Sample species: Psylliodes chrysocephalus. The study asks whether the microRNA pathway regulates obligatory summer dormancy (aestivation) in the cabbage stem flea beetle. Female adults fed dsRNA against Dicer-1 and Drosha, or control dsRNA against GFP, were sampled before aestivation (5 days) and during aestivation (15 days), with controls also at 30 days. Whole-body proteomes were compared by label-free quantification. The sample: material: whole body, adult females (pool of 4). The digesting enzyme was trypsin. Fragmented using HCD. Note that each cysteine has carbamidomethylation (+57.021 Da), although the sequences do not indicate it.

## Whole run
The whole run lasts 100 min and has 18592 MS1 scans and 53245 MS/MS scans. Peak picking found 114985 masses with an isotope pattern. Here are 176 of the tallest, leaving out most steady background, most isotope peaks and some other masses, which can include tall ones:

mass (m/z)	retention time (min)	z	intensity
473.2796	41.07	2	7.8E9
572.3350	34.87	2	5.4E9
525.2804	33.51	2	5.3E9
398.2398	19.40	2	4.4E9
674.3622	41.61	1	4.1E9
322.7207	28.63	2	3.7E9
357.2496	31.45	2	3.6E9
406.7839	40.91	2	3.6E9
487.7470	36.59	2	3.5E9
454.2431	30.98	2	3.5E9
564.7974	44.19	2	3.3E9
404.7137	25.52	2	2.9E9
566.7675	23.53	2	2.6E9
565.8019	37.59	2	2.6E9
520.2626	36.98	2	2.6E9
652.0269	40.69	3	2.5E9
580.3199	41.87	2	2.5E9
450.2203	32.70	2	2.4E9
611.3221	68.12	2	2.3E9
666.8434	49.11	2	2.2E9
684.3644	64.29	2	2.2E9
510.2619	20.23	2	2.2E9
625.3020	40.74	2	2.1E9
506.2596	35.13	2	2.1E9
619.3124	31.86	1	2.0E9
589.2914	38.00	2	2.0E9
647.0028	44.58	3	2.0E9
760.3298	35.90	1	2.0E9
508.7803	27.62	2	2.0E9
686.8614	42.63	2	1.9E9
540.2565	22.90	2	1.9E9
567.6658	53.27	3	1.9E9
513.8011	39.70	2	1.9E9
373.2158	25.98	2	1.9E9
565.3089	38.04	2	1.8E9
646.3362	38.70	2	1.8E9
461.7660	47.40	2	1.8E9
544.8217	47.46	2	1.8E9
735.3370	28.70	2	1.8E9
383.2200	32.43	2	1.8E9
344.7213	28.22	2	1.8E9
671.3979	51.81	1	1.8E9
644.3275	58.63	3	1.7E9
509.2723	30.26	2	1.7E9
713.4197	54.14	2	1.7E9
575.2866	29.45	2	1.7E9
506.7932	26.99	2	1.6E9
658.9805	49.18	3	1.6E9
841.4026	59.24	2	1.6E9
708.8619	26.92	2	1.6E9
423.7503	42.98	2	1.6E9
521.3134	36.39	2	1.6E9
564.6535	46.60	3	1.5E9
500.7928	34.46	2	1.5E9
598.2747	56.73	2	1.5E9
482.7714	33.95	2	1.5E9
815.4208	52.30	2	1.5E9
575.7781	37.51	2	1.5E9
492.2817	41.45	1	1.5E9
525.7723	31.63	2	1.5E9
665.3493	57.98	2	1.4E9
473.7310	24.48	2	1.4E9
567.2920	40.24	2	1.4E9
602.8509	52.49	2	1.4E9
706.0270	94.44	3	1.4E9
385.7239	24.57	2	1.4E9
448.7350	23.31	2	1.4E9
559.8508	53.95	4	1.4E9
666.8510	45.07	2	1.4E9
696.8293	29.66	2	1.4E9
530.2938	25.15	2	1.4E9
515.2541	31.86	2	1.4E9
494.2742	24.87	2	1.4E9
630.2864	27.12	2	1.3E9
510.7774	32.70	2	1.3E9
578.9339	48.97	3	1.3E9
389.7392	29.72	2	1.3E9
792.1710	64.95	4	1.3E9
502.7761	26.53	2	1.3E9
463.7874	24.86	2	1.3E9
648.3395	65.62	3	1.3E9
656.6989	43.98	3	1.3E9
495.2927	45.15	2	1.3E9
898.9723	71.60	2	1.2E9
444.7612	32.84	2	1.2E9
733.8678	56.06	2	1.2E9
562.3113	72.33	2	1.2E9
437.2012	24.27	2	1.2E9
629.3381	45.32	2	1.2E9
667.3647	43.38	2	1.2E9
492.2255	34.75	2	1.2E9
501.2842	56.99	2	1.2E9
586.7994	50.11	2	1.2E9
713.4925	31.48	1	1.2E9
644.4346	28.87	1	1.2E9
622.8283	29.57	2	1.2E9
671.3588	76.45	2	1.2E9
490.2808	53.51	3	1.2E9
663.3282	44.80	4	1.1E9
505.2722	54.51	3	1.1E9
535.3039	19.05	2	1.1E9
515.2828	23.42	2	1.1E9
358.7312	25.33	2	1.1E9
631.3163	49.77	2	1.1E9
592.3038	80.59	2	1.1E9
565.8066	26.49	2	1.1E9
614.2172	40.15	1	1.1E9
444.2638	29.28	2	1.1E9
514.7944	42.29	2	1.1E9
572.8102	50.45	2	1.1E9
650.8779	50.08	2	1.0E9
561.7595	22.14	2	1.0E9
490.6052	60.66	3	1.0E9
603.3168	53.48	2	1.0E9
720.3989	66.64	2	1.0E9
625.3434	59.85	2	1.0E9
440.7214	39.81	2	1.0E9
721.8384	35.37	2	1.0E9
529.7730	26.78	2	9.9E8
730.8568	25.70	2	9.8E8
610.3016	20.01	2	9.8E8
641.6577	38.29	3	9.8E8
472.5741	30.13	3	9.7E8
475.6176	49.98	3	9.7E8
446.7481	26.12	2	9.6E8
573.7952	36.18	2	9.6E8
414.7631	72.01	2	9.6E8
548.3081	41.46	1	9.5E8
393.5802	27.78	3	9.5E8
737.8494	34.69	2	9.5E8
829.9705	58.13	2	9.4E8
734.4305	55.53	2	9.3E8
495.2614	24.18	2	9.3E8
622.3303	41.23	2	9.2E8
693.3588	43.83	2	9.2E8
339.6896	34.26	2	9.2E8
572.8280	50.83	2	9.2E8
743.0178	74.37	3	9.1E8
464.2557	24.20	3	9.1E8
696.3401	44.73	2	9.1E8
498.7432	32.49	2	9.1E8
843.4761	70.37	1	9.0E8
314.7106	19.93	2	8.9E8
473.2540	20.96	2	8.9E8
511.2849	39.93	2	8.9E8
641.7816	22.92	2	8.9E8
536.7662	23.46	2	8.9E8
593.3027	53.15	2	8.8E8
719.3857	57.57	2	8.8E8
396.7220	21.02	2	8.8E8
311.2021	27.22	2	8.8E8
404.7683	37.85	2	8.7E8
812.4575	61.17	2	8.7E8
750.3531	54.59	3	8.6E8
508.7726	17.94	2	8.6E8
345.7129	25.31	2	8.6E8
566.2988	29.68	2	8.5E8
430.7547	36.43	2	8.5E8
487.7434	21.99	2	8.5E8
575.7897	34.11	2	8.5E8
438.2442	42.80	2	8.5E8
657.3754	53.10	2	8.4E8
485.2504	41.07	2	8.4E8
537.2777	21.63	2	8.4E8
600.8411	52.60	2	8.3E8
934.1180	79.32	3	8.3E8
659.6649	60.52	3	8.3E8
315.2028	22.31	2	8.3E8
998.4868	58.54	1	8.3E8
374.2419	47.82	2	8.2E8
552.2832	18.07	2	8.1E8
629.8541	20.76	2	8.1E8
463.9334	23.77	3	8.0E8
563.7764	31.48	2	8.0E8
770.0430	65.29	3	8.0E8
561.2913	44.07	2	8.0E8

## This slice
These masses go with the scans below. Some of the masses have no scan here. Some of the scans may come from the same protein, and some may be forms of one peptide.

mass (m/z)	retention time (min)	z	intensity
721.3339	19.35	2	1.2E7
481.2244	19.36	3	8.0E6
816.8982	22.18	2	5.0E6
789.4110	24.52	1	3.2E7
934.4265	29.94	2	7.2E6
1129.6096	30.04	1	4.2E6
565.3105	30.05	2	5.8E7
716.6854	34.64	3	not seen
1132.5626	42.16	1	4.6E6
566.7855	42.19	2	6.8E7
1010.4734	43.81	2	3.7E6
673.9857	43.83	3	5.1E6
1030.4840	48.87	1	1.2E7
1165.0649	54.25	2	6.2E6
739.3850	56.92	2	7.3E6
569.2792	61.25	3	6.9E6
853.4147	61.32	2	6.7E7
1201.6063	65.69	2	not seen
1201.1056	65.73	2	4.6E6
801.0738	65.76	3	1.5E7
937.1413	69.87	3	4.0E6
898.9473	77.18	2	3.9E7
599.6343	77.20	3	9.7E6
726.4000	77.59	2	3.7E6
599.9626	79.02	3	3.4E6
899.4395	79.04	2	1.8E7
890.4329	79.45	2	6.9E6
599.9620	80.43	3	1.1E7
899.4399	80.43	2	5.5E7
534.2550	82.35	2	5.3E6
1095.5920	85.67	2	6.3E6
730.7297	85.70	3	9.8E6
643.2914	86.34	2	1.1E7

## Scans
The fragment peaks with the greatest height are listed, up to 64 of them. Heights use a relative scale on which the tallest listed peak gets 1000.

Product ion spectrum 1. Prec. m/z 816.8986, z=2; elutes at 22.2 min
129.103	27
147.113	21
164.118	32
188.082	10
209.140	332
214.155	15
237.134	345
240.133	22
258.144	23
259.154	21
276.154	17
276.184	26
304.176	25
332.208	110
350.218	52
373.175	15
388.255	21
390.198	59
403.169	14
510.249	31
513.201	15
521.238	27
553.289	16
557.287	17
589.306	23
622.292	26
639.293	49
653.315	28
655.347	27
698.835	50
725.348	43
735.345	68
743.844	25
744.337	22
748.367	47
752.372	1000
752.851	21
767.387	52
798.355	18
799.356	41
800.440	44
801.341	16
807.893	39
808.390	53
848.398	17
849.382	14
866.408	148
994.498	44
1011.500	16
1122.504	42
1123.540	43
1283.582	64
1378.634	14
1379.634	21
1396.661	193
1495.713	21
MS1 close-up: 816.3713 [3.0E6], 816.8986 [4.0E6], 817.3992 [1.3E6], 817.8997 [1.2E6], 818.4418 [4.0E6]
Peak assignments: 147.113 (y1), 276.154 (y2), 390.198 (y3), 521.238 (y4), 622.292 (y5), 866.408 (y7), 994.498 (y8), 1123.540 (y9), 1283.582 (y10), 1396.661 (y11), 698.835 (y11^2+), 1495.713 (y12), 748.367 (y12^2+), 237.134 (b2), 350.218 (b3), 510.249 (b4), 639.293 (b5), 767.387 (b6), 1011.500 (b8), 743.844 (b12^2+), 129.103 (y1-18), 258.144 (y2-18), 373.175 (y3-17), 848.398 (y7-18), 849.382 (y7-17), 1378.634 (y11-18), 1379.634 (y11-17), 332.208 (b3-18), 209.140 (a2), 807.893 (precursor-18^2+), 808.390 (precursor-17^2+)
Interpretation: HVLCEKPFTMNEK
Estimated confidence: very strong
Source protein: Trans-1,2-dihydrobenzene-1,2-diol dehydrogenase (PSYICH_LOCUS4886, A0A9P0CIA7)

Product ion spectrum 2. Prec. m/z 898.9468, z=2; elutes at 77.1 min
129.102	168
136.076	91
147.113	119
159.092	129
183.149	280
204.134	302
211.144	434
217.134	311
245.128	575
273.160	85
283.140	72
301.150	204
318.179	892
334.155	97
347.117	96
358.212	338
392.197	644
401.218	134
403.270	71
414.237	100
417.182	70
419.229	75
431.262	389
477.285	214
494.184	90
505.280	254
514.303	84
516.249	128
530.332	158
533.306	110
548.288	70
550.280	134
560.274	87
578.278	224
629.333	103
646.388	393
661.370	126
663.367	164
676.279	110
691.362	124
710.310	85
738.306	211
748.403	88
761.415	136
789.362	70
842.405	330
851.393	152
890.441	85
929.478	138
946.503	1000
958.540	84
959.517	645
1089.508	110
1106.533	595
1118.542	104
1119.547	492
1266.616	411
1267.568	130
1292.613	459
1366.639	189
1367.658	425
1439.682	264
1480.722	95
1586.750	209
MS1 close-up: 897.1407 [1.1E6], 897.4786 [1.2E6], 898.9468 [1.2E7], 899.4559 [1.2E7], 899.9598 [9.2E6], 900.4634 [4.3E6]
Peak assignments: 147.113 (y1), 204.134 (y2), 318.179 (y3), 431.262 (y4), 530.332 (y5), 661.370 (y6), 748.403 (y7), 946.503 (y9), 1106.533 (y10), 1292.613 (y11), 1439.682 (y12), 1586.750 (y13), 842.405 (y14^2+), 211.144 (b2), 358.212 (b3), 505.280 (b4), 691.362 (b5), 851.393 (b6), 1267.568 (b10), 1366.639 (b11), 129.102 (y1-18), 301.150 (y3-17), 414.237 (y4-17), 929.478 (y9-17), 1089.508 (y10-17), 183.149 (a2), 477.285 (a4), 663.367 (a5), 890.441 (precursor-17^2+), 217.134 (internal-PF-28), 245.128 (internal-PF), 334.155 (internal-FW), 347.117 (internal-WC), 392.197 (internal-PFF), 417.182 (internal-PTSM), 494.184 (internal-FWC), 516.249 (internal-PTSMV), 578.278 (internal-PFFW), 629.333 (internal-PTSMVI), 738.306 (internal-PFFWC), 159.092 (imm W)
Interpretation: IPFFWCPTSMVINGK
Estimated confidence: very strong
Source protein: Trans-1,2-dihydrobenzene-1,2-diol dehydrogenase (PSYICH_LOCUS4886, A0A9P0CIA7)

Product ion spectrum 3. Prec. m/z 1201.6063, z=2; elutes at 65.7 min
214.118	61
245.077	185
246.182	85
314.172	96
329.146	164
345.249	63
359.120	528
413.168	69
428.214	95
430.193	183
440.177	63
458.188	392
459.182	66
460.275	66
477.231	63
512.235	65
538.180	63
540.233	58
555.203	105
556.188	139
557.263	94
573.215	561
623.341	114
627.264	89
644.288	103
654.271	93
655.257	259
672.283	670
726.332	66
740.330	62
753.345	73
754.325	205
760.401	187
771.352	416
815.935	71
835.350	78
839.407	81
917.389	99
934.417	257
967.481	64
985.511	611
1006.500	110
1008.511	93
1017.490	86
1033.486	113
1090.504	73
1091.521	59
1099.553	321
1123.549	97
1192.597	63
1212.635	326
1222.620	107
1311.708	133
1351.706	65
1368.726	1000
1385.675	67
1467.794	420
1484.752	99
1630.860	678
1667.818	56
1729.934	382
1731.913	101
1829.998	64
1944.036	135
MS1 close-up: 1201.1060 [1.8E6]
Peak assignments: 246.182 (y2), 345.249 (y3), 460.275 (y4), 623.341 (y5), 760.401 (y6), 985.511 (y8), 1099.553 (y9), 1212.635 (y10), 1311.708 (y11), 1368.726 (y12), 1467.794 (y13), 1630.860 (y14), 815.935 (y14^2+), 1729.934 (y15), 1944.036 (y17), 245.077 (b2), 359.120 (b3), 458.188 (b4), 573.215 (b5), 672.283 (b6), 771.352 (b7), 934.417 (b8), 1033.486 (b9), 1090.504 (b10), 1351.706 (y12-17), 440.177 (b4-18), 555.203 (b5-18), 556.188 (b5-17), 654.271 (b6-18), 655.257 (b6-17), 753.345 (b7-18), 754.325 (b7-17), 917.389 (b8-17), 430.193 (a4), 644.288 (a6), 1192.597 (precursor-17^2+), 214.118 (internal-NV), 314.172 (internal-VDV), 329.146 (internal-NVD), 428.214 (internal-NVDV), 477.231 (internal-DVVY)
Interpretation: DENVDVVYVGVLNPQHYDVVK with an M+1 precursor
Estimated confidence: very strong
Source protein: Trans-1,2-dihydrobenzene-1,2-diol dehydrogenase (PSYICH_LOCUS4886, A0A9P0CIA7)

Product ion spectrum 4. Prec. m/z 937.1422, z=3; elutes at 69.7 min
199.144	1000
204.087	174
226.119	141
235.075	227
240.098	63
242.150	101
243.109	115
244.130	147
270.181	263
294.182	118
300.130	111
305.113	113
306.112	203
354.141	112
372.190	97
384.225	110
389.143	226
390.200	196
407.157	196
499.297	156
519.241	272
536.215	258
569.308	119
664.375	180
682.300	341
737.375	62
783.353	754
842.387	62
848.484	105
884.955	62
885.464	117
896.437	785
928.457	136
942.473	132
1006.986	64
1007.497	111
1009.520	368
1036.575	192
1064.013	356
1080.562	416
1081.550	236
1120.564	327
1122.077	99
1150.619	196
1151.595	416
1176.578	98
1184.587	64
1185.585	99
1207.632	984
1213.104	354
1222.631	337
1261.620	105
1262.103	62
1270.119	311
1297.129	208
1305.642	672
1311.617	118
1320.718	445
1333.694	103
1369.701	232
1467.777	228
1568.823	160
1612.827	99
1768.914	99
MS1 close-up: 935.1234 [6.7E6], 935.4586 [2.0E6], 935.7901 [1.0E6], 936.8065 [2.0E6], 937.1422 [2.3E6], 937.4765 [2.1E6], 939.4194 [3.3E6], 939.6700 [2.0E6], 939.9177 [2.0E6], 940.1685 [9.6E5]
Peak assignments: 390.200 (y3), 519.241 (y4), 682.300 (y5), 783.353 (y6), 896.437 (y7), 1009.520 (y8), 1080.562 (y9), 1151.595 (y10), 1222.631 (y11), 1369.701 (y12), 1612.827 (y14), 1768.914 (y16), 884.955 (y16^2+), 942.473 (y17^2+), 1006.986 (y18^2+), 1064.013 (y19^2+), 1120.564 (y20^2+), 1184.587 (y21^2+), 1213.104 (y22^2+), 1270.119 (y23^2+), 1305.642 (y24^2+), 199.144 (b2), 270.181 (b3), 384.225 (b4), 569.308 (b6), 1311.617 (b13), 244.130 (y2-18), 372.190 (y3-18), 1297.129 (y24-17^2+), 664.375 (b7-18), 242.150 (internal-QL), 243.109 (internal-ANG), 300.130 (internal-NGQ), 885.464 (y16^2+ isotope)
Interpretation: VVANGQLNEDGVDKFAAAIITYEQDK with an M+1 precursor
Estimated confidence: very strong
Source protein: Trans-1,2-dihydrobenzene-1,2-diol dehydrogenase (PSYICH_LOCUS4886, A0A9P0CIA7)

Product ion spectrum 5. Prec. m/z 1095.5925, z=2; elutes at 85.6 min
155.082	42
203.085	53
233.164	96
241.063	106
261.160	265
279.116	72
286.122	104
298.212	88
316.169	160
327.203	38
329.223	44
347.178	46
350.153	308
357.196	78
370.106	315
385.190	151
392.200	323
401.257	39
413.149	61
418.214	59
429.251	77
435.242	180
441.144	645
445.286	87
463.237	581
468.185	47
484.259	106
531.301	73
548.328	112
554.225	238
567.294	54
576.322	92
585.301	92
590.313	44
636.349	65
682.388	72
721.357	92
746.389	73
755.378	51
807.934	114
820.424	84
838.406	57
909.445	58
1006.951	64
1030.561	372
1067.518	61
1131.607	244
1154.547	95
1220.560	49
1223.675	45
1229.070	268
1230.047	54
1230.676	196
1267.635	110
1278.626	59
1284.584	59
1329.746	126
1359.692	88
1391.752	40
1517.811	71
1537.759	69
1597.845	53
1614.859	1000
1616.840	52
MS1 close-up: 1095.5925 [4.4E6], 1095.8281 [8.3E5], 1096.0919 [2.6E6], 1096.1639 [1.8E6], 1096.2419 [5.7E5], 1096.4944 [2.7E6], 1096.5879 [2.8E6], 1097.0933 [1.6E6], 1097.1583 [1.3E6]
Peak assignments: 590.313 (y5), 721.357 (y6), 820.424 (y7), 1030.561 (y9), 1131.607 (y10), 1230.676 (y11), 1329.746 (y12), 1517.811 (y14), 1614.859 (y15), 807.934 (y15^2+), 261.160 (b2), 392.200 (b3), 463.237 (b4), 576.322 (b5), 1597.845 (y15-17), 233.164 (a2), 435.242 (a4), 548.328 (a5), 155.082 (internal-PG), 203.085 (internal-MA), 279.116 (internal-FM), 286.122 (internal-PGM), 316.169 (internal-MAL), 350.153 (internal-FMA), 385.190 (internal-PGMV), 484.259 (internal-PGMVV)
Interpretation: IFMALPGMVVTPIVMNSLEK
Estimated confidence: very strong
Source protein: Sidoreflexin (PSYICH_LOCUS658, A0A9P0CI27)

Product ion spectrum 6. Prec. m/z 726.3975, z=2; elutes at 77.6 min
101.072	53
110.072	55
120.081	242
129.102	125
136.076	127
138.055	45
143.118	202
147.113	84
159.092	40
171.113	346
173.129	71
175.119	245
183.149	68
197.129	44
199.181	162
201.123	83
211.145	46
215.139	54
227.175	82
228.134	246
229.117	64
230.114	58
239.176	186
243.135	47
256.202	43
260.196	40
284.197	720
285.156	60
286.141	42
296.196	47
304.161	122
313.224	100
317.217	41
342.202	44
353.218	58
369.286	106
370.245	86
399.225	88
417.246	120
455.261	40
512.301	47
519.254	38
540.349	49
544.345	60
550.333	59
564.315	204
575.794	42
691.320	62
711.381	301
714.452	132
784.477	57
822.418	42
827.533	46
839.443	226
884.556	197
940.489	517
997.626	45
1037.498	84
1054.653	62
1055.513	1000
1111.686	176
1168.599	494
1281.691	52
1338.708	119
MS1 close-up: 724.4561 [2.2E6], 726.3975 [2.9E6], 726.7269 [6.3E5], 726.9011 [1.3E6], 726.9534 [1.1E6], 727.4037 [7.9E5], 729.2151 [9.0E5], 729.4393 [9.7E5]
Peak assignments: 175.119 (y1), 304.161 (y2), 417.246 (y3), 564.315 (y4), 711.381 (y5), 839.443 (y6), 940.489 (y7), 1055.513 (y8), 1168.599 (y9), 1281.691 (y10), 1338.708 (y11), 171.113 (b2), 284.197 (b3), 512.301 (b5), 822.418 (y6-17), 1037.498 (y8-18), 519.254 (y8-18^2+), 575.794 (y9-18^2+), 143.118 (a2), 256.202 (a3), 199.181 (internal-LL-28), 201.123 (internal-LD-28), 215.139 (internal-LE-28), 227.175 (internal-LL), 229.117 (internal-LD), 230.114 (internal-TQ), 243.135 (internal-LE), 342.202 (internal-LLD), 399.225 (internal-GLLD), 101.072 (imm Q), 120.081 (imm F)
Interpretation: LGLLDTQFFLER
Estimated confidence: very strong
Source protein: Kelch-like protein diablo (PSYICH_LOCUS3862, A0A9P0G5A9)

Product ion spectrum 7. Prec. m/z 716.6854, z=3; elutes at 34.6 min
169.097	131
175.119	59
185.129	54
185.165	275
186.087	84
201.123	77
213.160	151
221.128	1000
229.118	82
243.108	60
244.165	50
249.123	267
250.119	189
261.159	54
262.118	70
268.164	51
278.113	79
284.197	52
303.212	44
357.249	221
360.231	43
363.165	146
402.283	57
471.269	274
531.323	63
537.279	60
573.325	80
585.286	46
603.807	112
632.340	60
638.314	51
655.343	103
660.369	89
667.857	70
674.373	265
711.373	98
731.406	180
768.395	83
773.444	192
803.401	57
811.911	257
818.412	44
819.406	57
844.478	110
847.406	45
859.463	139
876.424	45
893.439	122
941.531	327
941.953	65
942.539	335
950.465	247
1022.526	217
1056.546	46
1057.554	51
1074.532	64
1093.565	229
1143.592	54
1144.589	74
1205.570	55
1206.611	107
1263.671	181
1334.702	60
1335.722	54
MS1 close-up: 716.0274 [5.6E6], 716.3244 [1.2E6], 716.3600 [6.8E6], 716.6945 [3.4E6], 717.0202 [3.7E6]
Peak assignments: 303.212 (y2), 402.283 (y3), 531.323 (y4), 660.369 (y5), 731.406 (y6), 859.463 (y7), 1022.526 (y8), 1093.565 (y9), 1263.671 (y11), 632.340 (y11^2+), 1334.702 (y12), 667.857 (y12^2+), 711.373 (y13^2+), 768.395 (y14^2+), 811.911 (y15^2+), 893.439 (y16^2+), 950.465 (y17^2+), 249.123 (b2), 363.165 (b3), 803.401 (y15-17^2+), 941.953 (y17-17^2+), 221.128 (a2), 185.129 (internal-LA), 201.123 (internal-EV-28), 229.118 (internal-EV), 250.119 (internal-NY-28), 262.118 (internal-FN), 278.113 (internal-NY)
Interpretation: TFNYSNSAGLAYQAEEVRK
Estimated confidence: very strong
Source protein: Trans-1,2-dihydrobenzene-1,2-diol dehydrogenase (PSYICH_LOCUS4886, A0A9P0CIA7)
Probable second peptide in the scan: VIAENQYGQSDPAVTSEPIK/3 at m/z 716.03, with 213.160 (b2), 284.197 (b3), 357.249 (y3), 573.325 (y5), 655.343 (b6), 674.373 (y6), 773.444 (y7), 844.478 (y8), 941.531 (y9), 1143.592 (y11)

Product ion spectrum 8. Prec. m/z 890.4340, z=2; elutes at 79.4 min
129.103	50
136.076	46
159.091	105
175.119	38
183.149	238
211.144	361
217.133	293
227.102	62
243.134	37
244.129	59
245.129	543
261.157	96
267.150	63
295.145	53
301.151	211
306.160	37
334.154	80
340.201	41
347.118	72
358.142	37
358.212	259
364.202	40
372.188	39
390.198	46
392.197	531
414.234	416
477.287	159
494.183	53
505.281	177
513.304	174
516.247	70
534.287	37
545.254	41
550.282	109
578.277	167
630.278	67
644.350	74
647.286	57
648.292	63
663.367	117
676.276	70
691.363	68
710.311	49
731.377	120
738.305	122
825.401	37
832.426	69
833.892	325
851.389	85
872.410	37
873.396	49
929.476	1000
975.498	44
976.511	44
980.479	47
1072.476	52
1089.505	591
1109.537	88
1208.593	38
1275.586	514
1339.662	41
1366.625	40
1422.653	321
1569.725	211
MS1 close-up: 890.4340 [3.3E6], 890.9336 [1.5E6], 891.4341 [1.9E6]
Relative to scan 2, this peptide measures about 17.03 Da lighter. Recurring here: that scan's b2, b3, b4, b5, b6 and b11. Shifted by that mass: scan 2's y3 to 301.151, y4 to 414.234, y5 to 513.304, y6 to 644.350, y7 to 731.377.
Peak assignments: 301.151 (y3), 414.234 (y4), 513.304 (y5), 644.350 (y6), 731.377 (y7), 832.426 (y8), 929.476 (y9), 1089.505 (y10), 545.254 (y10^2+), 1275.586 (y11), 1422.653 (y12), 1569.725 (y13), 833.892 (y14^2+), 211.144 (b2), 358.212 (b3), 505.281 (b4), 691.363 (b5), 851.389 (b6), 1366.625 (b11), 129.103 (y1-18), 1072.476 (y10-17), 340.201 (b3-18), 183.149 (a2), 477.287 (a4), 663.367 (a5), 217.133 (internal-PF-28), 245.129 (internal-PF), 267.150 (internal-FF-28), 295.145 (internal-FF), 306.160 (internal-FW-28), 334.154 (internal-FW), 347.118 (internal-WC), 392.197 (internal-PFF), 494.183 (internal-FWC), 516.247 (internal-PTSMV), 578.277 (internal-PFFW), 738.305 (internal-PFFWC), 159.091 (imm W)
Interpretation: IPFFWCPTSMVIN[Ammonia-loss]GK
Estimated confidence: moderate
Source protein: Trans-1,2-dihydrobenzene-1,2-diol dehydrogenase (PSYICH_LOCUS4886, A0A9P0CIA7), if the peptide is right

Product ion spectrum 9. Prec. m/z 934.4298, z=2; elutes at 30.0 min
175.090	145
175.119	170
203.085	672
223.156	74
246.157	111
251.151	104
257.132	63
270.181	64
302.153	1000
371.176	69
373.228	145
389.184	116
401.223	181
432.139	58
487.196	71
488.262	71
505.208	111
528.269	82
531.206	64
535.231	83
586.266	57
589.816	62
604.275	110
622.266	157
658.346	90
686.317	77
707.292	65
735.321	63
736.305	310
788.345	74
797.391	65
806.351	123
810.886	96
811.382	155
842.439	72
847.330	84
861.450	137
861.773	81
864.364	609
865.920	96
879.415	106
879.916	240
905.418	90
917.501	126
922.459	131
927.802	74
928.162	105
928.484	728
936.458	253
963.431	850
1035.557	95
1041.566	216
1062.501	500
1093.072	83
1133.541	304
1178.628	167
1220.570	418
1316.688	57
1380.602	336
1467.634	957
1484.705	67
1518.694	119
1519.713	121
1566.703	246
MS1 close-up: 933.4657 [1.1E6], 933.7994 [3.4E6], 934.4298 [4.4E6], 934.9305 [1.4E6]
Peak assignments: 175.119 (y1), 246.157 (y2), 535.231 (y4), 622.266 (y5), 736.305 (y6), 864.364 (y7), 963.431 (y8), 1062.501 (y9), 1133.541 (y10), 1220.570 (y11), 1380.602 (y12), 1467.634 (y13), 1566.703 (y14), 203.085 (b2), 302.153 (b3), 401.223 (b4), 735.321 (b7), 806.351 (b8), 905.418 (b9), 847.330 (y7-17), 788.345 (b8-18), 175.090 (a2), 373.228 (a4), 270.181 (internal-AVV)
Interpretation: MAVVSCSAVVQNSCEAR
Estimated confidence: very strong
Source protein: Trans-1,2-dihydrobenzene-1,2-diol dehydrogenase (PSYICH_LOCUS4886, A0A9P0CIA7)

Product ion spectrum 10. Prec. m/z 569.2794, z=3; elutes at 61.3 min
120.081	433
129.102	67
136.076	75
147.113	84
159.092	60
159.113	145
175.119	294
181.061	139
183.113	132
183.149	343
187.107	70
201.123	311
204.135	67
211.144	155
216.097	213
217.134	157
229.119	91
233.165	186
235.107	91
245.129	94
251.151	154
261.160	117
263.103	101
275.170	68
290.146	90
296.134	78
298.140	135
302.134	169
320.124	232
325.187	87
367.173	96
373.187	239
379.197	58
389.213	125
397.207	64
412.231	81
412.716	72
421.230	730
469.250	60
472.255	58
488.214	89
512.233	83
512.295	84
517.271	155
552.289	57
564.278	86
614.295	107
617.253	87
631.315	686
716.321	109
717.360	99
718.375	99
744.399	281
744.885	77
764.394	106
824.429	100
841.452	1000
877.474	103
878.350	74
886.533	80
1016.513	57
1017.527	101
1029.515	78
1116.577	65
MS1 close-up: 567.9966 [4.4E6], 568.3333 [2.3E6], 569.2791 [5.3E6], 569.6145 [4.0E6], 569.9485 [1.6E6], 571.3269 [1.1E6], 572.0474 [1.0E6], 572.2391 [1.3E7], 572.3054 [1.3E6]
Peak assignments: 175.119 (y1), 290.146 (y2), 389.213 (y3), 517.271 (y4), 631.315 (y5), 744.399 (y6), 841.452 (y7), 421.230 (y7^2+), 1029.515 (y9), 229.119 (b2), 614.295 (y5-17), 824.429 (y7-17), 412.716 (y7-17^2+), 298.140 (b3-18), 397.207 (b4-18), 512.233 (b5-18), 716.321 (b7-18), 201.123 (a2), 159.113 (internal-VS-28), 183.149 (internal-PL-28), 187.107 (internal-VS), 211.144 (internal-PL), 235.107 (internal-DF-28), 263.103 (internal-DF), 302.134 (internal-SVD), 320.124 (internal-DFG), 325.187 (internal-PLN), 120.081 (imm F)
Interpretation: EVSVDFGMPLNQVDR
Estimated confidence: very strong
Source protein: Trans-1,2-dihydrobenzene-1,2-diol dehydrogenase (PSYICH_LOCUS4886, A0A9P0CIA7)

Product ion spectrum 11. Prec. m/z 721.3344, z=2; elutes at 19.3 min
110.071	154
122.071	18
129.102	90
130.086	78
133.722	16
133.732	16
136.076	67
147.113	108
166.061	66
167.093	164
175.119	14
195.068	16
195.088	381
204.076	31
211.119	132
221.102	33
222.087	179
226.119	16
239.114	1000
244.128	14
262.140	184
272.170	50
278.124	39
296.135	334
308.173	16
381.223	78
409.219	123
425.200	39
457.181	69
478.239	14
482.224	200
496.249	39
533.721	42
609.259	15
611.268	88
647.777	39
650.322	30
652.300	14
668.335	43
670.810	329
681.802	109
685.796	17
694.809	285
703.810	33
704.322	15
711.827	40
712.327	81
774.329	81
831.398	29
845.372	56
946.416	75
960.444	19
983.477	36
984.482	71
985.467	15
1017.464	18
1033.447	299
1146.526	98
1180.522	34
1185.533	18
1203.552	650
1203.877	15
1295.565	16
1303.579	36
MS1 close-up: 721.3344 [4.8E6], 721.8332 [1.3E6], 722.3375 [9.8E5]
Peak assignments: 147.113 (y1), 262.140 (y2), 425.200 (y3), 482.224 (y4), 611.268 (y5), 774.329 (y6), 845.372 (y7), 946.416 (y8), 1033.447 (y9), 1146.526 (y10), 1203.552 (y11), 670.810 (y12^2+), 239.114 (b2), 296.135 (b3), 409.219 (b4), 496.249 (b5), 668.335 (b7), 831.398 (b8), 960.444 (b9), 1017.464 (b10), 1180.522 (b11), 129.102 (y1-18), 130.086 (y1-17), 244.128 (y2-18), 1185.533 (y11-18), 221.102 (b2-18), 278.124 (b3-18), 478.239 (b5-18), 650.322 (b7-18), 211.119 (a2), 381.223 (a4), 712.327 (precursor-18^2+), 167.093 (internal-HG-28), 195.088 (internal-HG), 308.173 (internal-HGI), 110.071 (imm H), 136.076 (imm Y)
Interpretation: THGISTAYEGYDK
Estimated confidence: very strong
Source protein: Trans-1,2-dihydrobenzene-1,2-diol dehydrogenase (PSYICH_LOCUS4886, A0A9P0CIA7)

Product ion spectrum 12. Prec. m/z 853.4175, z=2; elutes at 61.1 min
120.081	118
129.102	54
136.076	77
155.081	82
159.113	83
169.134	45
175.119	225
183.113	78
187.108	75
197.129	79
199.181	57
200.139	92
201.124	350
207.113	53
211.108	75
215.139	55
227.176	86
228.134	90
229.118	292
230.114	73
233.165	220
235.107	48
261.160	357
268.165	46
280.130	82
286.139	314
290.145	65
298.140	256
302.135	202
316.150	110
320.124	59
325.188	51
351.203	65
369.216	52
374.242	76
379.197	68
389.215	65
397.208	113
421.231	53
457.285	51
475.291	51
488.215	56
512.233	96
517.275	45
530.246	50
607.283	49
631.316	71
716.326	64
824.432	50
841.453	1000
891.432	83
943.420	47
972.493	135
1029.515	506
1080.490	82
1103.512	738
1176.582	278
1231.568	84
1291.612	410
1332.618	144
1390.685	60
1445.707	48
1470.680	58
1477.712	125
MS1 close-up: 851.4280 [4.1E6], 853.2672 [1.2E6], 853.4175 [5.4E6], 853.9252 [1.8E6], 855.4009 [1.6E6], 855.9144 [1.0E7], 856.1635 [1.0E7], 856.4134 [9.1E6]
Same neutral mass as scan 10, in a different charge state and at about the same time. Recurring here: scan 10's y1, y2, y3, y4, y5, y7, y7^2+ and y9.
Peak assignments: 175.119 (y1), 290.145 (y2), 389.215 (y3), 517.275 (y4), 631.316 (y5), 841.453 (y7), 421.231 (y7^2+), 972.493 (y8), 1029.515 (y9), 1176.582 (y10), 1291.612 (y11), 1390.685 (y12), 1477.712 (y13), 229.118 (b2), 316.150 (b3), 530.246 (b5), 824.432 (y7-17), 211.108 (b2-18), 298.140 (b3-18), 397.208 (b4-18), 512.233 (b5-18), 716.326 (b7-18), 201.124 (a2), 159.113 (internal-VS-28), 187.108 (internal-VS), 200.139 (internal-LN-28), 228.134 (internal-LN), 302.135 (internal-SVD), 320.124 (internal-DFG), 325.188 (internal-PLN), 120.081 (imm F)
Interpretation: EVSVDFGMPLNQVDR
Estimated confidence: very strong
Source protein: Trans-1,2-dihydrobenzene-1,2-diol dehydrogenase (PSYICH_LOCUS4886, A0A9P0CIA7)

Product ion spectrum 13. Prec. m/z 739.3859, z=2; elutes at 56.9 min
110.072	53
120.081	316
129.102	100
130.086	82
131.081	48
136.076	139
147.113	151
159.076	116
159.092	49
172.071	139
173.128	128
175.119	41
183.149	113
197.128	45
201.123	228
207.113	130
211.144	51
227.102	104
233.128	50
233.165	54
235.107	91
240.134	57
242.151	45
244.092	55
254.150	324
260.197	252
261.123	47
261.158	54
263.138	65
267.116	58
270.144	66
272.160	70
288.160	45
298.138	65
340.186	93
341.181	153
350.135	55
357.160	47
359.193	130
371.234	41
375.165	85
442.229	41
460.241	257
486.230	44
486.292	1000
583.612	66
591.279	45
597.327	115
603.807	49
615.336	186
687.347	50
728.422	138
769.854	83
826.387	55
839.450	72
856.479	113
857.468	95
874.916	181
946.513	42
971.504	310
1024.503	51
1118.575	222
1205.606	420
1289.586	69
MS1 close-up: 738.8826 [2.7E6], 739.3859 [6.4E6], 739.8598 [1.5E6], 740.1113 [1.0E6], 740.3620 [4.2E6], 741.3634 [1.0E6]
Peak assignments: 147.113 (y1), 260.197 (y2), 486.292 (y4), 615.336 (y5), 728.422 (y6), 856.479 (y7), 971.504 (y8), 1118.575 (y9), 1205.606 (y10), 159.076 (b2), 272.160 (b3), 359.193 (b4), 129.102 (y1-18), 130.086 (y1-17), 597.327 (y5-18), 839.450 (y7-17), 254.150 (b3-18), 341.181 (b4-18), 131.081 (a2), 173.128 (internal-SI-28), 201.123 (internal-SI), 207.113 (internal-SF-28), 227.102 (internal-EP), 235.107 (internal-SF), 242.151 (internal-QL), 244.092 (internal-DQ), 340.186 (internal-LEP), 350.135 (internal-SFD), 120.081 (imm F)
Interpretation: ASISFDQLEPELK with an M+1 precursor
Estimated confidence: very strong
Source protein: Sidoreflexin (PSYICH_LOCUS658, A0A9P0CI27)

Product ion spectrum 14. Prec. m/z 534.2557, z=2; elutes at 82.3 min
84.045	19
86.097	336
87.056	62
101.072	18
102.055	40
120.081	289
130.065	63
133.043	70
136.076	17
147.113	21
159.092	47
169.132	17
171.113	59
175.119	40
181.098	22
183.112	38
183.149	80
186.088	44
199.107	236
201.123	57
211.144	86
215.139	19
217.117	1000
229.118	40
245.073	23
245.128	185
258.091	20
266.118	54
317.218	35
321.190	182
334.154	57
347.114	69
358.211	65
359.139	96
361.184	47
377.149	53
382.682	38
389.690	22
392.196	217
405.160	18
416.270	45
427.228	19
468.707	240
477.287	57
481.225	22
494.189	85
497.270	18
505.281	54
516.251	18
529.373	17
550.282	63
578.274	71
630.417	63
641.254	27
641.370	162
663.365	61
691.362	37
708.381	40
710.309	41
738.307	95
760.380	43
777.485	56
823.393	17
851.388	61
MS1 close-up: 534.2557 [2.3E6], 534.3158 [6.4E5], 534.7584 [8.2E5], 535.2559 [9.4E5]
Relative to scan 2, this peptide measures about 729.38 Da lighter. The peaks in common include that scan's b2, b3, b4, b5 and b6. Shifted by that mass: that scan's y9 to 217.117 (y2 here), y10 to 377.149 (y3 here), y12 to 710.309 (y5 here).
Peak assignments: 217.117 (y2), 377.149 (y3), 710.309 (y5), 211.144 (b2), 358.211 (b3), 505.281 (b4), 691.362 (b5), 851.388 (b6), 102.055 (y1-18), 199.107 (y2-18), 359.139 (y3-18), 183.149 (a2), 477.287 (a4), 663.365 (a5), 823.393 (a6), 245.128 (internal-PF), 258.091 (internal-CP), 334.154 (internal-FW), 347.114 (internal-WC), 392.196 (internal-PFF), 481.225 (internal-FFW), 494.189 (internal-FWC), 578.274 (internal-PFFW), 641.254 (internal-FFWC), 738.307 (internal-PFFWC), 86.097 (imm L/I), 120.081 (imm F), 133.043 (imm C(cam)), 159.092 (imm W)
Interpretation: IPFFWCPT
Estimated confidence: strong
Source protein: Trans-1,2-dihydrobenzene-1,2-diol dehydrogenase (PSYICH_LOCUS4886, A0A9P0CIA7)

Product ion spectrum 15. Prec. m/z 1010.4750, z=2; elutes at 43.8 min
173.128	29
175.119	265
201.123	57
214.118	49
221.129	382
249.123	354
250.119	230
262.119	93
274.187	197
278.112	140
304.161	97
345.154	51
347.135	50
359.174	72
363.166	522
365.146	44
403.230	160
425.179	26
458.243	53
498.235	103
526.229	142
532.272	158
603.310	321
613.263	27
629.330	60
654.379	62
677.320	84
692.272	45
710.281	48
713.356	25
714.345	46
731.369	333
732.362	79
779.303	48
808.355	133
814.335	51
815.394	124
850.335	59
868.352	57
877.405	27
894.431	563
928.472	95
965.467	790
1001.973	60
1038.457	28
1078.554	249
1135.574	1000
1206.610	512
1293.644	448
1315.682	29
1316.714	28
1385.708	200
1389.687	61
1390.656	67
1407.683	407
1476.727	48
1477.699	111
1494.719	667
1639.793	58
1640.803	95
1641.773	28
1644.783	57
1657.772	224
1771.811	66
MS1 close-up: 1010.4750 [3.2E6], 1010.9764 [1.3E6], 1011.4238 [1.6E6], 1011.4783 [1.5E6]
Compared with scan 7, this peptide measures about 128.10 Da lighter. Recurring here: that scan's b2 and b3. Shifted by that mass: that scan's y2 to 175.119 (y1 here), y3 to 274.187 (y2 here), y4 to 403.230 (y3 here), y5 to 532.272 (y4 here), y6 to 603.310 (y5 here).
Peak assignments: 175.119 (y1), 274.187 (y2), 403.230 (y3), 532.272 (y4), 603.310 (y5), 731.369 (y6), 894.431 (y7), 965.467 (y8), 1078.554 (y9), 1135.574 (y10), 1206.610 (y11), 1293.644 (y12), 1407.683 (y13), 1494.719 (y14), 1657.772 (y15), 1771.811 (y16), 249.123 (b2), 363.166 (b3), 526.229 (b4), 613.263 (b5), 814.335 (b7), 713.356 (y6-18), 714.345 (y6-17), 877.405 (y7-17), 1389.687 (y13-18), 1390.656 (y13-17), 1477.699 (y14-17), 345.154 (b3-18), 710.281 (b6-17), 868.352 (b8-17), 1038.457 (b10-17), 221.129 (a2), 498.235 (a4), 250.119 (internal-NY-28), 262.119 (internal-FN), 278.112 (internal-NY), 347.135 (internal-NYS-18), 365.146 (internal-NYS), 425.179 (internal-FNY)
Interpretation: TFNYSNSAGLAYQAEEVR
Estimated confidence: very strong
Source protein: Trans-1,2-dihydrobenzene-1,2-diol dehydrogenase (PSYICH_LOCUS4886, A0A9P0CIA7)

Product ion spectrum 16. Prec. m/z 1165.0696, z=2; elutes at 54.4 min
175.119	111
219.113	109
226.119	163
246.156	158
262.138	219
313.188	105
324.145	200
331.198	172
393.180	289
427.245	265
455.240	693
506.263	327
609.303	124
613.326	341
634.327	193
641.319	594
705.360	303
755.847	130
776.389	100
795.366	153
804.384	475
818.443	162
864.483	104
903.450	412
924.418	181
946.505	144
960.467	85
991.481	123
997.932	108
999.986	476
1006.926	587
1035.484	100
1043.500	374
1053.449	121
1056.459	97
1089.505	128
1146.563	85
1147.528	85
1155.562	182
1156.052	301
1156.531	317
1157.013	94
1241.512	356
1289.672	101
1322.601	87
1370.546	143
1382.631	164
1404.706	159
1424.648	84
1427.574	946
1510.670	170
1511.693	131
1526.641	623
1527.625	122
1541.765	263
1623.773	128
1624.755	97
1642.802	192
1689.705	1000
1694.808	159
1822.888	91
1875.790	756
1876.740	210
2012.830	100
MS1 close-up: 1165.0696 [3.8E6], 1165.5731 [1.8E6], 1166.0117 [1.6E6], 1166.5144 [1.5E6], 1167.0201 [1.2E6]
Peak assignments: 262.138 (y2), 393.180 (y3), 506.263 (y4), 634.327 (y5), 705.360 (y6), 818.443 (y7), 946.505 (y8), 1289.672 (y11), 1404.706 (y12), 1541.765 (y13), 1642.802 (y14), 999.986 (y17^2+), 1043.500 (y18^2+), 924.418 (b8), 1382.631 (b12), 1510.670 (b13), 755.847 (b13^2+), 1623.773 (b14), 1694.808 (b15), 1822.888 (b16), 991.481 (y17-17^2+), 1155.562 (precursor-18^2+), 1156.052 (precursor-17^2+), 313.188 (internal-QLA)
Interpretation: IESPQMTHDETIQLAQLMDK with an M+1 precursor
Estimated confidence: very strong
Source protein: Trans-1,2-dihydrobenzene-1,2-diol dehydrogenase (PSYICH_LOCUS4886, A0A9P0CIA7)

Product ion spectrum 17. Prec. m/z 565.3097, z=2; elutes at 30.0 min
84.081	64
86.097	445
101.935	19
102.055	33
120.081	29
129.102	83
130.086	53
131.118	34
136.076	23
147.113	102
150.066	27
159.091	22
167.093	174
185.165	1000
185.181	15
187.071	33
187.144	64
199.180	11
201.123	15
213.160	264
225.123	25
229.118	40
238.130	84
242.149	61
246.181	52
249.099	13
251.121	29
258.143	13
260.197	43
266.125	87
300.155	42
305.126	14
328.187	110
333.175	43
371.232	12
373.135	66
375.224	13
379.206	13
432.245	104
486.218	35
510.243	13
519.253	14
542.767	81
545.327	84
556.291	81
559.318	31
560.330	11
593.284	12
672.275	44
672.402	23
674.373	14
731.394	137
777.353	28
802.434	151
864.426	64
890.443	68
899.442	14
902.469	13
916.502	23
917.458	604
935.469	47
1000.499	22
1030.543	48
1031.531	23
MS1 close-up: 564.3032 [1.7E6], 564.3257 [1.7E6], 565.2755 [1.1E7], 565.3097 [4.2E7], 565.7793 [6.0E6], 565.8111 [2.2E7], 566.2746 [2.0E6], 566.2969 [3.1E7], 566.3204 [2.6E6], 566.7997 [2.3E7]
Peak assignments: 147.113 (y1), 246.181 (y2), 375.224 (y3), 432.245 (y4), 545.327 (y5), 674.373 (y6), 731.394 (y7), 802.434 (y8), 917.458 (y9), 1030.543 (y10), 213.160 (b2), 328.187 (b3), 129.102 (y1-18), 130.086 (y1-17), 899.442 (y9-18), 185.165 (a2), 187.071 (internal-DA), 201.123 (internal-ID-28), 229.118 (internal-ID), 300.155 (internal-IDA), 373.135 (internal-DAGE), 84.081 (imm K-17), 86.097 (imm L/I), 102.055 (imm E)
Interpretation: VIDAGEIGEVK
Estimated confidence: very strong
Source protein: Trans-1,2-dihydrobenzene-1,2-diol dehydrogenase (PSYICH_LOCUS4886, A0A9P0CIA7)

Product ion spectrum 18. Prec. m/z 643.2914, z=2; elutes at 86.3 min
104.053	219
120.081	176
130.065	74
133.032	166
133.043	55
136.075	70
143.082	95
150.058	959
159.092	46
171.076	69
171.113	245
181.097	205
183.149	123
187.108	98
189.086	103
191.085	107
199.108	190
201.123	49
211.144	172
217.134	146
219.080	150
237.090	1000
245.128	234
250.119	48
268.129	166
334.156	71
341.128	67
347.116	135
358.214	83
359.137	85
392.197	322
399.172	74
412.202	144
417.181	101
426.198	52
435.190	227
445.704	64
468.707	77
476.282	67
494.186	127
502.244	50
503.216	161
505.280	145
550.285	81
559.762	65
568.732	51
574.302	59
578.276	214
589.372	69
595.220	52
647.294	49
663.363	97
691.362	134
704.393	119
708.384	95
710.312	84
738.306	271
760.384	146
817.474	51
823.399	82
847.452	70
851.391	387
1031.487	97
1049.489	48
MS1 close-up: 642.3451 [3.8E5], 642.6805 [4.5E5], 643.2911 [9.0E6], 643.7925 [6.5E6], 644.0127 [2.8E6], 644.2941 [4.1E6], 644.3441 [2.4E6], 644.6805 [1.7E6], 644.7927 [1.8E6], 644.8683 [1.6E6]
Relative to scan 14, the neutral mass is about 218.07 Da heavier. Recurring here: scan 14's b2, b3, b4, b5 and b6. Moved by the same mass: that scan's y2 to 435.190 (y4 here), y3 to 595.220 (y5 here).
Peak assignments: 150.058 (y1), 237.090 (y2), 435.190 (y4), 595.220 (y5), 211.144 (b2), 358.214 (b3), 505.280 (b4), 691.362 (b5), 851.391 (b6), 1049.489 (b8), 219.080 (y2-18), 417.181 (y4-18), 1031.487 (b8-18), 183.149 (a2), 663.363 (a5), 823.399 (a6), 171.076 (internal-TS-18), 171.113 (internal-PT-28), 181.097 (internal-PT-18), 189.086 (internal-TS), 199.108 (internal-PT), 217.134 (internal-PF-28), 245.128 (internal-PF), 334.156 (internal-FW), 341.128 (internal-CPT-18), 347.116 (internal-WC), 359.137 (internal-CPT), 392.197 (internal-PFF), 494.186 (internal-FWC), 578.276 (internal-PFFW), 738.306 (internal-PFFWC), 104.053 (imm M), 120.081 (imm F), 133.043 (imm C(cam)), 159.092 (imm W)
Interpretation: IPFFWCPTSM
Estimated confidence: very strong
Source protein: Trans-1,2-dihydrobenzene-1,2-diol dehydrogenase (PSYICH_LOCUS4886, A0A9P0CIA7)

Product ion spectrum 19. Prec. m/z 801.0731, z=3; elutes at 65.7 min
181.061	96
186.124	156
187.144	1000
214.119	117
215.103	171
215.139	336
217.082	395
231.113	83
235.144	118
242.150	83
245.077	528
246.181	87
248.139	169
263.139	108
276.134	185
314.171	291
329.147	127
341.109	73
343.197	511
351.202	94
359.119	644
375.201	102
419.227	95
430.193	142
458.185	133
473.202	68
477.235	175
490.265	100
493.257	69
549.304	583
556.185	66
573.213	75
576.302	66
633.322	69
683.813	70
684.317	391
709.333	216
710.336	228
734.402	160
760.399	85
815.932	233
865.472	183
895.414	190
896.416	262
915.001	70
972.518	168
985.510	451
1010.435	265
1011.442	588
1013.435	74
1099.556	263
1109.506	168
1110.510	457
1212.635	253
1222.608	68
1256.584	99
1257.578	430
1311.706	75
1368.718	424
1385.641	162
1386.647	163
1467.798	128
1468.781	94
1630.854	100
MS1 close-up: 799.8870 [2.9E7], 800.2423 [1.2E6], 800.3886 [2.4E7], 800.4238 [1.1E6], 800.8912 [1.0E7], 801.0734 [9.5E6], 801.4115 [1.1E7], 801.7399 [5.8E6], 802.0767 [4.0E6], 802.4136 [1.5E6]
Peak assignments: 246.181 (y2), 760.399 (y6), 985.510 (y8), 493.257 (y8^2+), 1099.556 (y9), 1212.635 (y10), 1311.706 (y11), 1368.718 (y12), 1467.798 (y13), 734.402 (y13^2+), 1630.854 (y14), 815.932 (y14^2+), 865.472 (y15^2+), 915.001 (y16^2+), 972.518 (y17^2+), 245.077 (b2), 359.119 (b3), 458.185 (b4), 573.213 (b5), 341.109 (b3-18), 556.185 (b5-17), 217.082 (a2), 430.193 (a4), 314.171 (internal-VDV), 329.147 (internal-NVD), 419.227 (internal-VYVG), 477.235 (internal-DVVY)
Interpretation: DENVDVVYVGVLNPQHYDVVK
Estimated confidence: very strong
Source protein: Trans-1,2-dihydrobenzene-1,2-diol dehydrogenase (PSYICH_LOCUS4886, A0A9P0CIA7)
Probable second peptide in the scan: TIQFVDWCPTGFK/2 at m/z 799.89, with 215.139 (b2), 343.197 (b3), 351.202 (y3), 490.265 (b4), 549.304 (y5), 709.333 (y6), 895.414 (y7), 1010.435 (y8), 1109.506 (y9), 1256.584 (y10)

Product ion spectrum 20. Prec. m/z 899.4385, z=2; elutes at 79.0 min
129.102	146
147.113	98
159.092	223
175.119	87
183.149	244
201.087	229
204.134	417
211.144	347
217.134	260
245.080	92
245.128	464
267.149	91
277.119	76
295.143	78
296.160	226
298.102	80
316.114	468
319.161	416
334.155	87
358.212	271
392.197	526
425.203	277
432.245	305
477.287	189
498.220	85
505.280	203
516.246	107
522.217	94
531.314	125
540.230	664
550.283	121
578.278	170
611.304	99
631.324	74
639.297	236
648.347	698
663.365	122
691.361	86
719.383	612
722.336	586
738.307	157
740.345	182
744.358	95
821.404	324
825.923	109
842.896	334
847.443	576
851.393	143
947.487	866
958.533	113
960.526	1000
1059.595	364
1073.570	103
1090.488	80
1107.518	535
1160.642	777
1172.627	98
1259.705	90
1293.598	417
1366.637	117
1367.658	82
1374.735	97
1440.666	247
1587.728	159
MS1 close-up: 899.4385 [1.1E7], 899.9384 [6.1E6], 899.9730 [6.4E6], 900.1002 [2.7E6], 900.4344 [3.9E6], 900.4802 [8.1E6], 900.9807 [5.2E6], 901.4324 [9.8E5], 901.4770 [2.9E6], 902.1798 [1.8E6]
Compared with scan 2, this peptide measures about 0.98 Da heavier. Shared peaks include scan 2's b2, b3, b4, b5, b6, b11, y1 and y2. Shifted by that mass: scan 2's y3 to 319.161, y4 to 432.245, y5 to 531.314, y9 to 947.487, y10 to 1107.518.
Peak assignments: 147.113 (y1), 204.134 (y2), 319.161 (y3), 432.245 (y4), 531.314 (y5), 947.487 (y9), 1107.518 (y10), 1293.598 (y11), 1440.666 (y12), 1587.728 (y13), 842.896 (y14^2+), 211.144 (b2), 358.212 (b3), 505.280 (b4), 691.361 (b5), 851.393 (b6), 1366.637 (b11), 129.102 (y1-18), 1090.488 (y10-17), 183.149 (a2), 477.287 (a4), 663.365 (a5), 392.197 (internal-PFF), 516.246 (internal-PTSMV), 578.278 (internal-PFFW), 738.307 (internal-PFFWC), 159.092 (imm W)
Interpretation: IPFFWCPTSMVIN[Deamidated]GK
Estimated confidence: very strong
Source protein: Trans-1,2-dihydrobenzene-1,2-diol dehydrogenase (PSYICH_LOCUS4886, A0A9P0CIA7)

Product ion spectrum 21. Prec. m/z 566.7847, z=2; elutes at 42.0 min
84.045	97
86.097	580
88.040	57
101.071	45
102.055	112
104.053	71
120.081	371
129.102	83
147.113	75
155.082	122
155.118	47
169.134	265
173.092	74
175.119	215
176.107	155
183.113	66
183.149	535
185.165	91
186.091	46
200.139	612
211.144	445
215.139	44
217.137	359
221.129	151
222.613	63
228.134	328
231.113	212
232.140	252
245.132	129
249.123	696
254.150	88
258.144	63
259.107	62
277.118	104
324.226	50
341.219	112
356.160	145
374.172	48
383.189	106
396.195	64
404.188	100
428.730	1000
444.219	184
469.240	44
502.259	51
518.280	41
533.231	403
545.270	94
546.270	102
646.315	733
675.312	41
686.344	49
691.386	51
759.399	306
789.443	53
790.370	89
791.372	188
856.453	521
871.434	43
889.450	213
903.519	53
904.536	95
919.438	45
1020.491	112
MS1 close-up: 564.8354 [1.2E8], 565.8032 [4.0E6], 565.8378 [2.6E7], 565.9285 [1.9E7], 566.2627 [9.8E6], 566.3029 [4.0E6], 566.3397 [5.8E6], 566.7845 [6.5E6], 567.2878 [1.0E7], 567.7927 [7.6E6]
Peak assignments: 175.119 (y1), 404.188 (y3), 533.231 (y4), 646.315 (y5), 759.399 (y6), 856.453 (y7), 428.730 (y7^2+), 502.259 (y8^2+), 277.118 (b2), 374.172 (b3), 259.107 (b2-18), 356.160 (b3-18), 469.240 (b4-18), 102.055 (a1), 249.123 (a2), 183.149 (internal-PL-28), 211.144 (internal-PL), 324.226 (internal-PLI), 84.045 (imm E-18), 86.097 (imm L/I), 88.040 (imm D), 120.081 (imm F)
Interpretation: EFPLIENDR
Estimated confidence: very strong
Source protein: Trans-1,2-dihydrobenzene-1,2-diol dehydrogenase (PSYICH_LOCUS4886, A0A9P0CIA7)

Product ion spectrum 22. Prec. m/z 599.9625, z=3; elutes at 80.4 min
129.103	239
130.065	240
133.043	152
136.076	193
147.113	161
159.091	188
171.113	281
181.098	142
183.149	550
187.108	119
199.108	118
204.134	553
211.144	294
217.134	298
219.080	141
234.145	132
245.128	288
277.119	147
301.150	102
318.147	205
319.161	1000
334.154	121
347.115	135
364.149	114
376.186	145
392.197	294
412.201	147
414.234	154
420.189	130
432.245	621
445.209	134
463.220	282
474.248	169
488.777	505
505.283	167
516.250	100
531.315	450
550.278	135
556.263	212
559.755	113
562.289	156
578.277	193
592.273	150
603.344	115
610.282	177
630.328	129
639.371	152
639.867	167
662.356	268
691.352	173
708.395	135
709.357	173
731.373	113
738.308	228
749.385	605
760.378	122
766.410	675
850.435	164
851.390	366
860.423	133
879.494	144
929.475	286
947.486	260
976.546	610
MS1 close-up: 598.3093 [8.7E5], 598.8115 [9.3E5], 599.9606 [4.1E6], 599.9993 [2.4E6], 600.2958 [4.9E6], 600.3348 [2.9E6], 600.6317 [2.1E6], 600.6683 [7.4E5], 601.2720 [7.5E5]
Same neutral mass as scan 20, in a different charge state. Recurring here: scan 20's b5, b6, y1, y2, y3, y4, y5 and y9.
Peak assignments: 147.113 (y1), 204.134 (y2), 319.161 (y3), 432.245 (y4), 531.315 (y5), 662.356 (y6), 749.385 (y7), 850.435 (y8), 947.486 (y9), 474.248 (y9^2+), 211.144 (b2), 505.283 (b4), 691.352 (b5), 851.390 (b6), 129.103 (y1-18), 187.108 (y2-17), 301.150 (y3-18), 414.234 (y4-18), 731.373 (y7-18), 929.475 (y9-18), 183.149 (a2), 171.113 (internal-PT-28), 181.098 (internal-PT-18), 199.108 (internal-PT), 217.134 (internal-PF-28), 219.080 (internal-SM), 245.128 (internal-PF), 318.147 (internal-SMV), 334.154 (internal-FW), 347.115 (internal-WC), 392.197 (internal-PFF), 516.250 (internal-PTSMV), 578.277 (internal-PFFW), 738.308 (internal-PFFWC), 133.043 (imm C(cam)), 159.091 (imm W)
Interpretation: IPFFWCPTSMVIN[Deamidated]GK
Estimated confidence: very strong
Source protein: Trans-1,2-dihydrobenzene-1,2-diol dehydrogenase (PSYICH_LOCUS4886, A0A9P0CIA7)

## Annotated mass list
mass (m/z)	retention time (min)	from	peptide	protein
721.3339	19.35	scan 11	THGISTAYEGYDK	Trans-1,2-dihydrobenzene-1,2-diol dehydrogenase (A0A9P0CIA7)
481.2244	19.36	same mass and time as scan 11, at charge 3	THGISTAYEGYDK	Trans-1,2-dihydrobenzene-1,2-diol dehydrogenase (A0A9P0CIA7)
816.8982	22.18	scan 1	HVLCEKPFTMNEK	Trans-1,2-dihydrobenzene-1,2-diol dehydrogenase (A0A9P0CIA7)
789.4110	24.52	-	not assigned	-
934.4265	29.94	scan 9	MAVVSCSAVVQNSCEAR	Trans-1,2-dihydrobenzene-1,2-diol dehydrogenase (A0A9P0CIA7)
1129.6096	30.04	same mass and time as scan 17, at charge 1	VIDAGEIGEVK	Trans-1,2-dihydrobenzene-1,2-diol dehydrogenase (A0A9P0CIA7)
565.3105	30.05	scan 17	VIDAGEIGEVK	Trans-1,2-dihydrobenzene-1,2-diol dehydrogenase (A0A9P0CIA7)
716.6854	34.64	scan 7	TFNYSNSAGLAYQAEEVRK	Trans-1,2-dihydrobenzene-1,2-diol dehydrogenase (A0A9P0CIA7)
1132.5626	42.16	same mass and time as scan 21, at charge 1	EFPLIENDR	Trans-1,2-dihydrobenzene-1,2-diol dehydrogenase (A0A9P0CIA7)
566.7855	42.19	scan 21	EFPLIENDR	Trans-1,2-dihydrobenzene-1,2-diol dehydrogenase (A0A9P0CIA7)
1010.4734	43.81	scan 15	TFNYSNSAGLAYQAEEVR	Trans-1,2-dihydrobenzene-1,2-diol dehydrogenase (A0A9P0CIA7)
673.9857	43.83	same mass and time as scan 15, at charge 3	TFNYSNSAGLAYQAEEVR	Trans-1,2-dihydrobenzene-1,2-diol dehydrogenase (A0A9P0CIA7)
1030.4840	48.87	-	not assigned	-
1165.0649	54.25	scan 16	IESPQMTHDETIQLAQLMDK with an M+1 precursor	Trans-1,2-dihydrobenzene-1,2-diol dehydrogenase (A0A9P0CIA7)
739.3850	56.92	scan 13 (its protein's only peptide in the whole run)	ASISFDQLEPELK with an M+1 precursor	Sidoreflexin (A0A9P0CI27) (rests on one peptide)
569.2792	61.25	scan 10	EVSVDFGMPLNQVDR	Trans-1,2-dihydrobenzene-1,2-diol dehydrogenase (A0A9P0CIA7)
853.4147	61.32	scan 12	EVSVDFGMPLNQVDR	Trans-1,2-dihydrobenzene-1,2-diol dehydrogenase (A0A9P0CIA7)
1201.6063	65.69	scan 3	DENVDVVYVGVLNPQHYDVVK with an M+1 precursor	Trans-1,2-dihydrobenzene-1,2-diol dehydrogenase (A0A9P0CIA7)
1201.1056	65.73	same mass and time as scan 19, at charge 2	DENVDVVYVGVLNPQHYDVVK	Trans-1,2-dihydrobenzene-1,2-diol dehydrogenase (A0A9P0CIA7)
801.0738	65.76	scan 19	DENVDVVYVGVLNPQHYDVVK	Trans-1,2-dihydrobenzene-1,2-diol dehydrogenase (A0A9P0CIA7)
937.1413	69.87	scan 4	VVANGQLNEDGVDKFAAAIITYEQDK with an M+1 precursor	Trans-1,2-dihydrobenzene-1,2-diol dehydrogenase (A0A9P0CIA7)
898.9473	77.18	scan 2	IPFFWCPTSMVINGK	Trans-1,2-dihydrobenzene-1,2-diol dehydrogenase (A0A9P0CIA7)
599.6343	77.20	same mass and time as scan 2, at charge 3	IPFFWCPTSMVINGK	Trans-1,2-dihydrobenzene-1,2-diol dehydrogenase (A0A9P0CIA7)
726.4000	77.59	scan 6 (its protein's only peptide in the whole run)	LGLLDTQFFLER	Kelch-like protein diablo (A0A9P0G5A9) (rests on one peptide)
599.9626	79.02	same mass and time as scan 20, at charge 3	IPFFWCPTSMVIN[Deamidated]GK	Trans-1,2-dihydrobenzene-1,2-diol dehydrogenase (A0A9P0CIA7)
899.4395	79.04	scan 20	IPFFWCPTSMVIN[Deamidated]GK	Trans-1,2-dihydrobenzene-1,2-diol dehydrogenase (A0A9P0CIA7)
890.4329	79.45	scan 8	IPFFWCPTSMVIN[Ammonia-loss]GK (uncertain)	Trans-1,2-dihydrobenzene-1,2-diol dehydrogenase (A0A9P0CIA7), if the peptide is right
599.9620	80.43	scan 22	IPFFWCPTSMVIN[Deamidated]GK	Trans-1,2-dihydrobenzene-1,2-diol dehydrogenase (A0A9P0CIA7)
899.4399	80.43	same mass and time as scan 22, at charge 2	IPFFWCPTSMVIN[Deamidated]GK	Trans-1,2-dihydrobenzene-1,2-diol dehydrogenase (A0A9P0CIA7)
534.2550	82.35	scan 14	IPFFWCPT	Trans-1,2-dihydrobenzene-1,2-diol dehydrogenase (A0A9P0CIA7)
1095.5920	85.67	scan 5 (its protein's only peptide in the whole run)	IFMALPGMVVTPIVMNSLEK	Sidoreflexin (A0A9P0CI27) (rests on one peptide)
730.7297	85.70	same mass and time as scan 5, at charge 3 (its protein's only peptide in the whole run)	IFMALPGMVVTPIVMNSLEK	Sidoreflexin (A0A9P0CI27) (rests on one peptide)
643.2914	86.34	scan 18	IPFFWCPTSM	Trans-1,2-dihydrobenzene-1,2-diol dehydrogenase (A0A9P0CIA7)

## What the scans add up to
- Scans 1, 2, 3, 4, 7, 9, 10, 11, 12, 14, 15, 16, 17, 18, 19, 20, 21 and 22: 14 peptides of Trans-1,2-dihydrobenzene-1,2-diol dehydrogenase (PSYICH_LOCUS4886, A0A9P0CIA7). These scans cover residues 48-60, 64-84, 92-104, 138-163, 197-239, 249-263, 266-293 and 300-319 of its 335 residues. Scan 8 may belong here too.
- Scans 5 and 13: 2 peptides of Sidoreflexin (PSYICH_LOCUS658, A0A9P0CI27). These scans cover residues 236-255 and 293-305 of its 325 residues.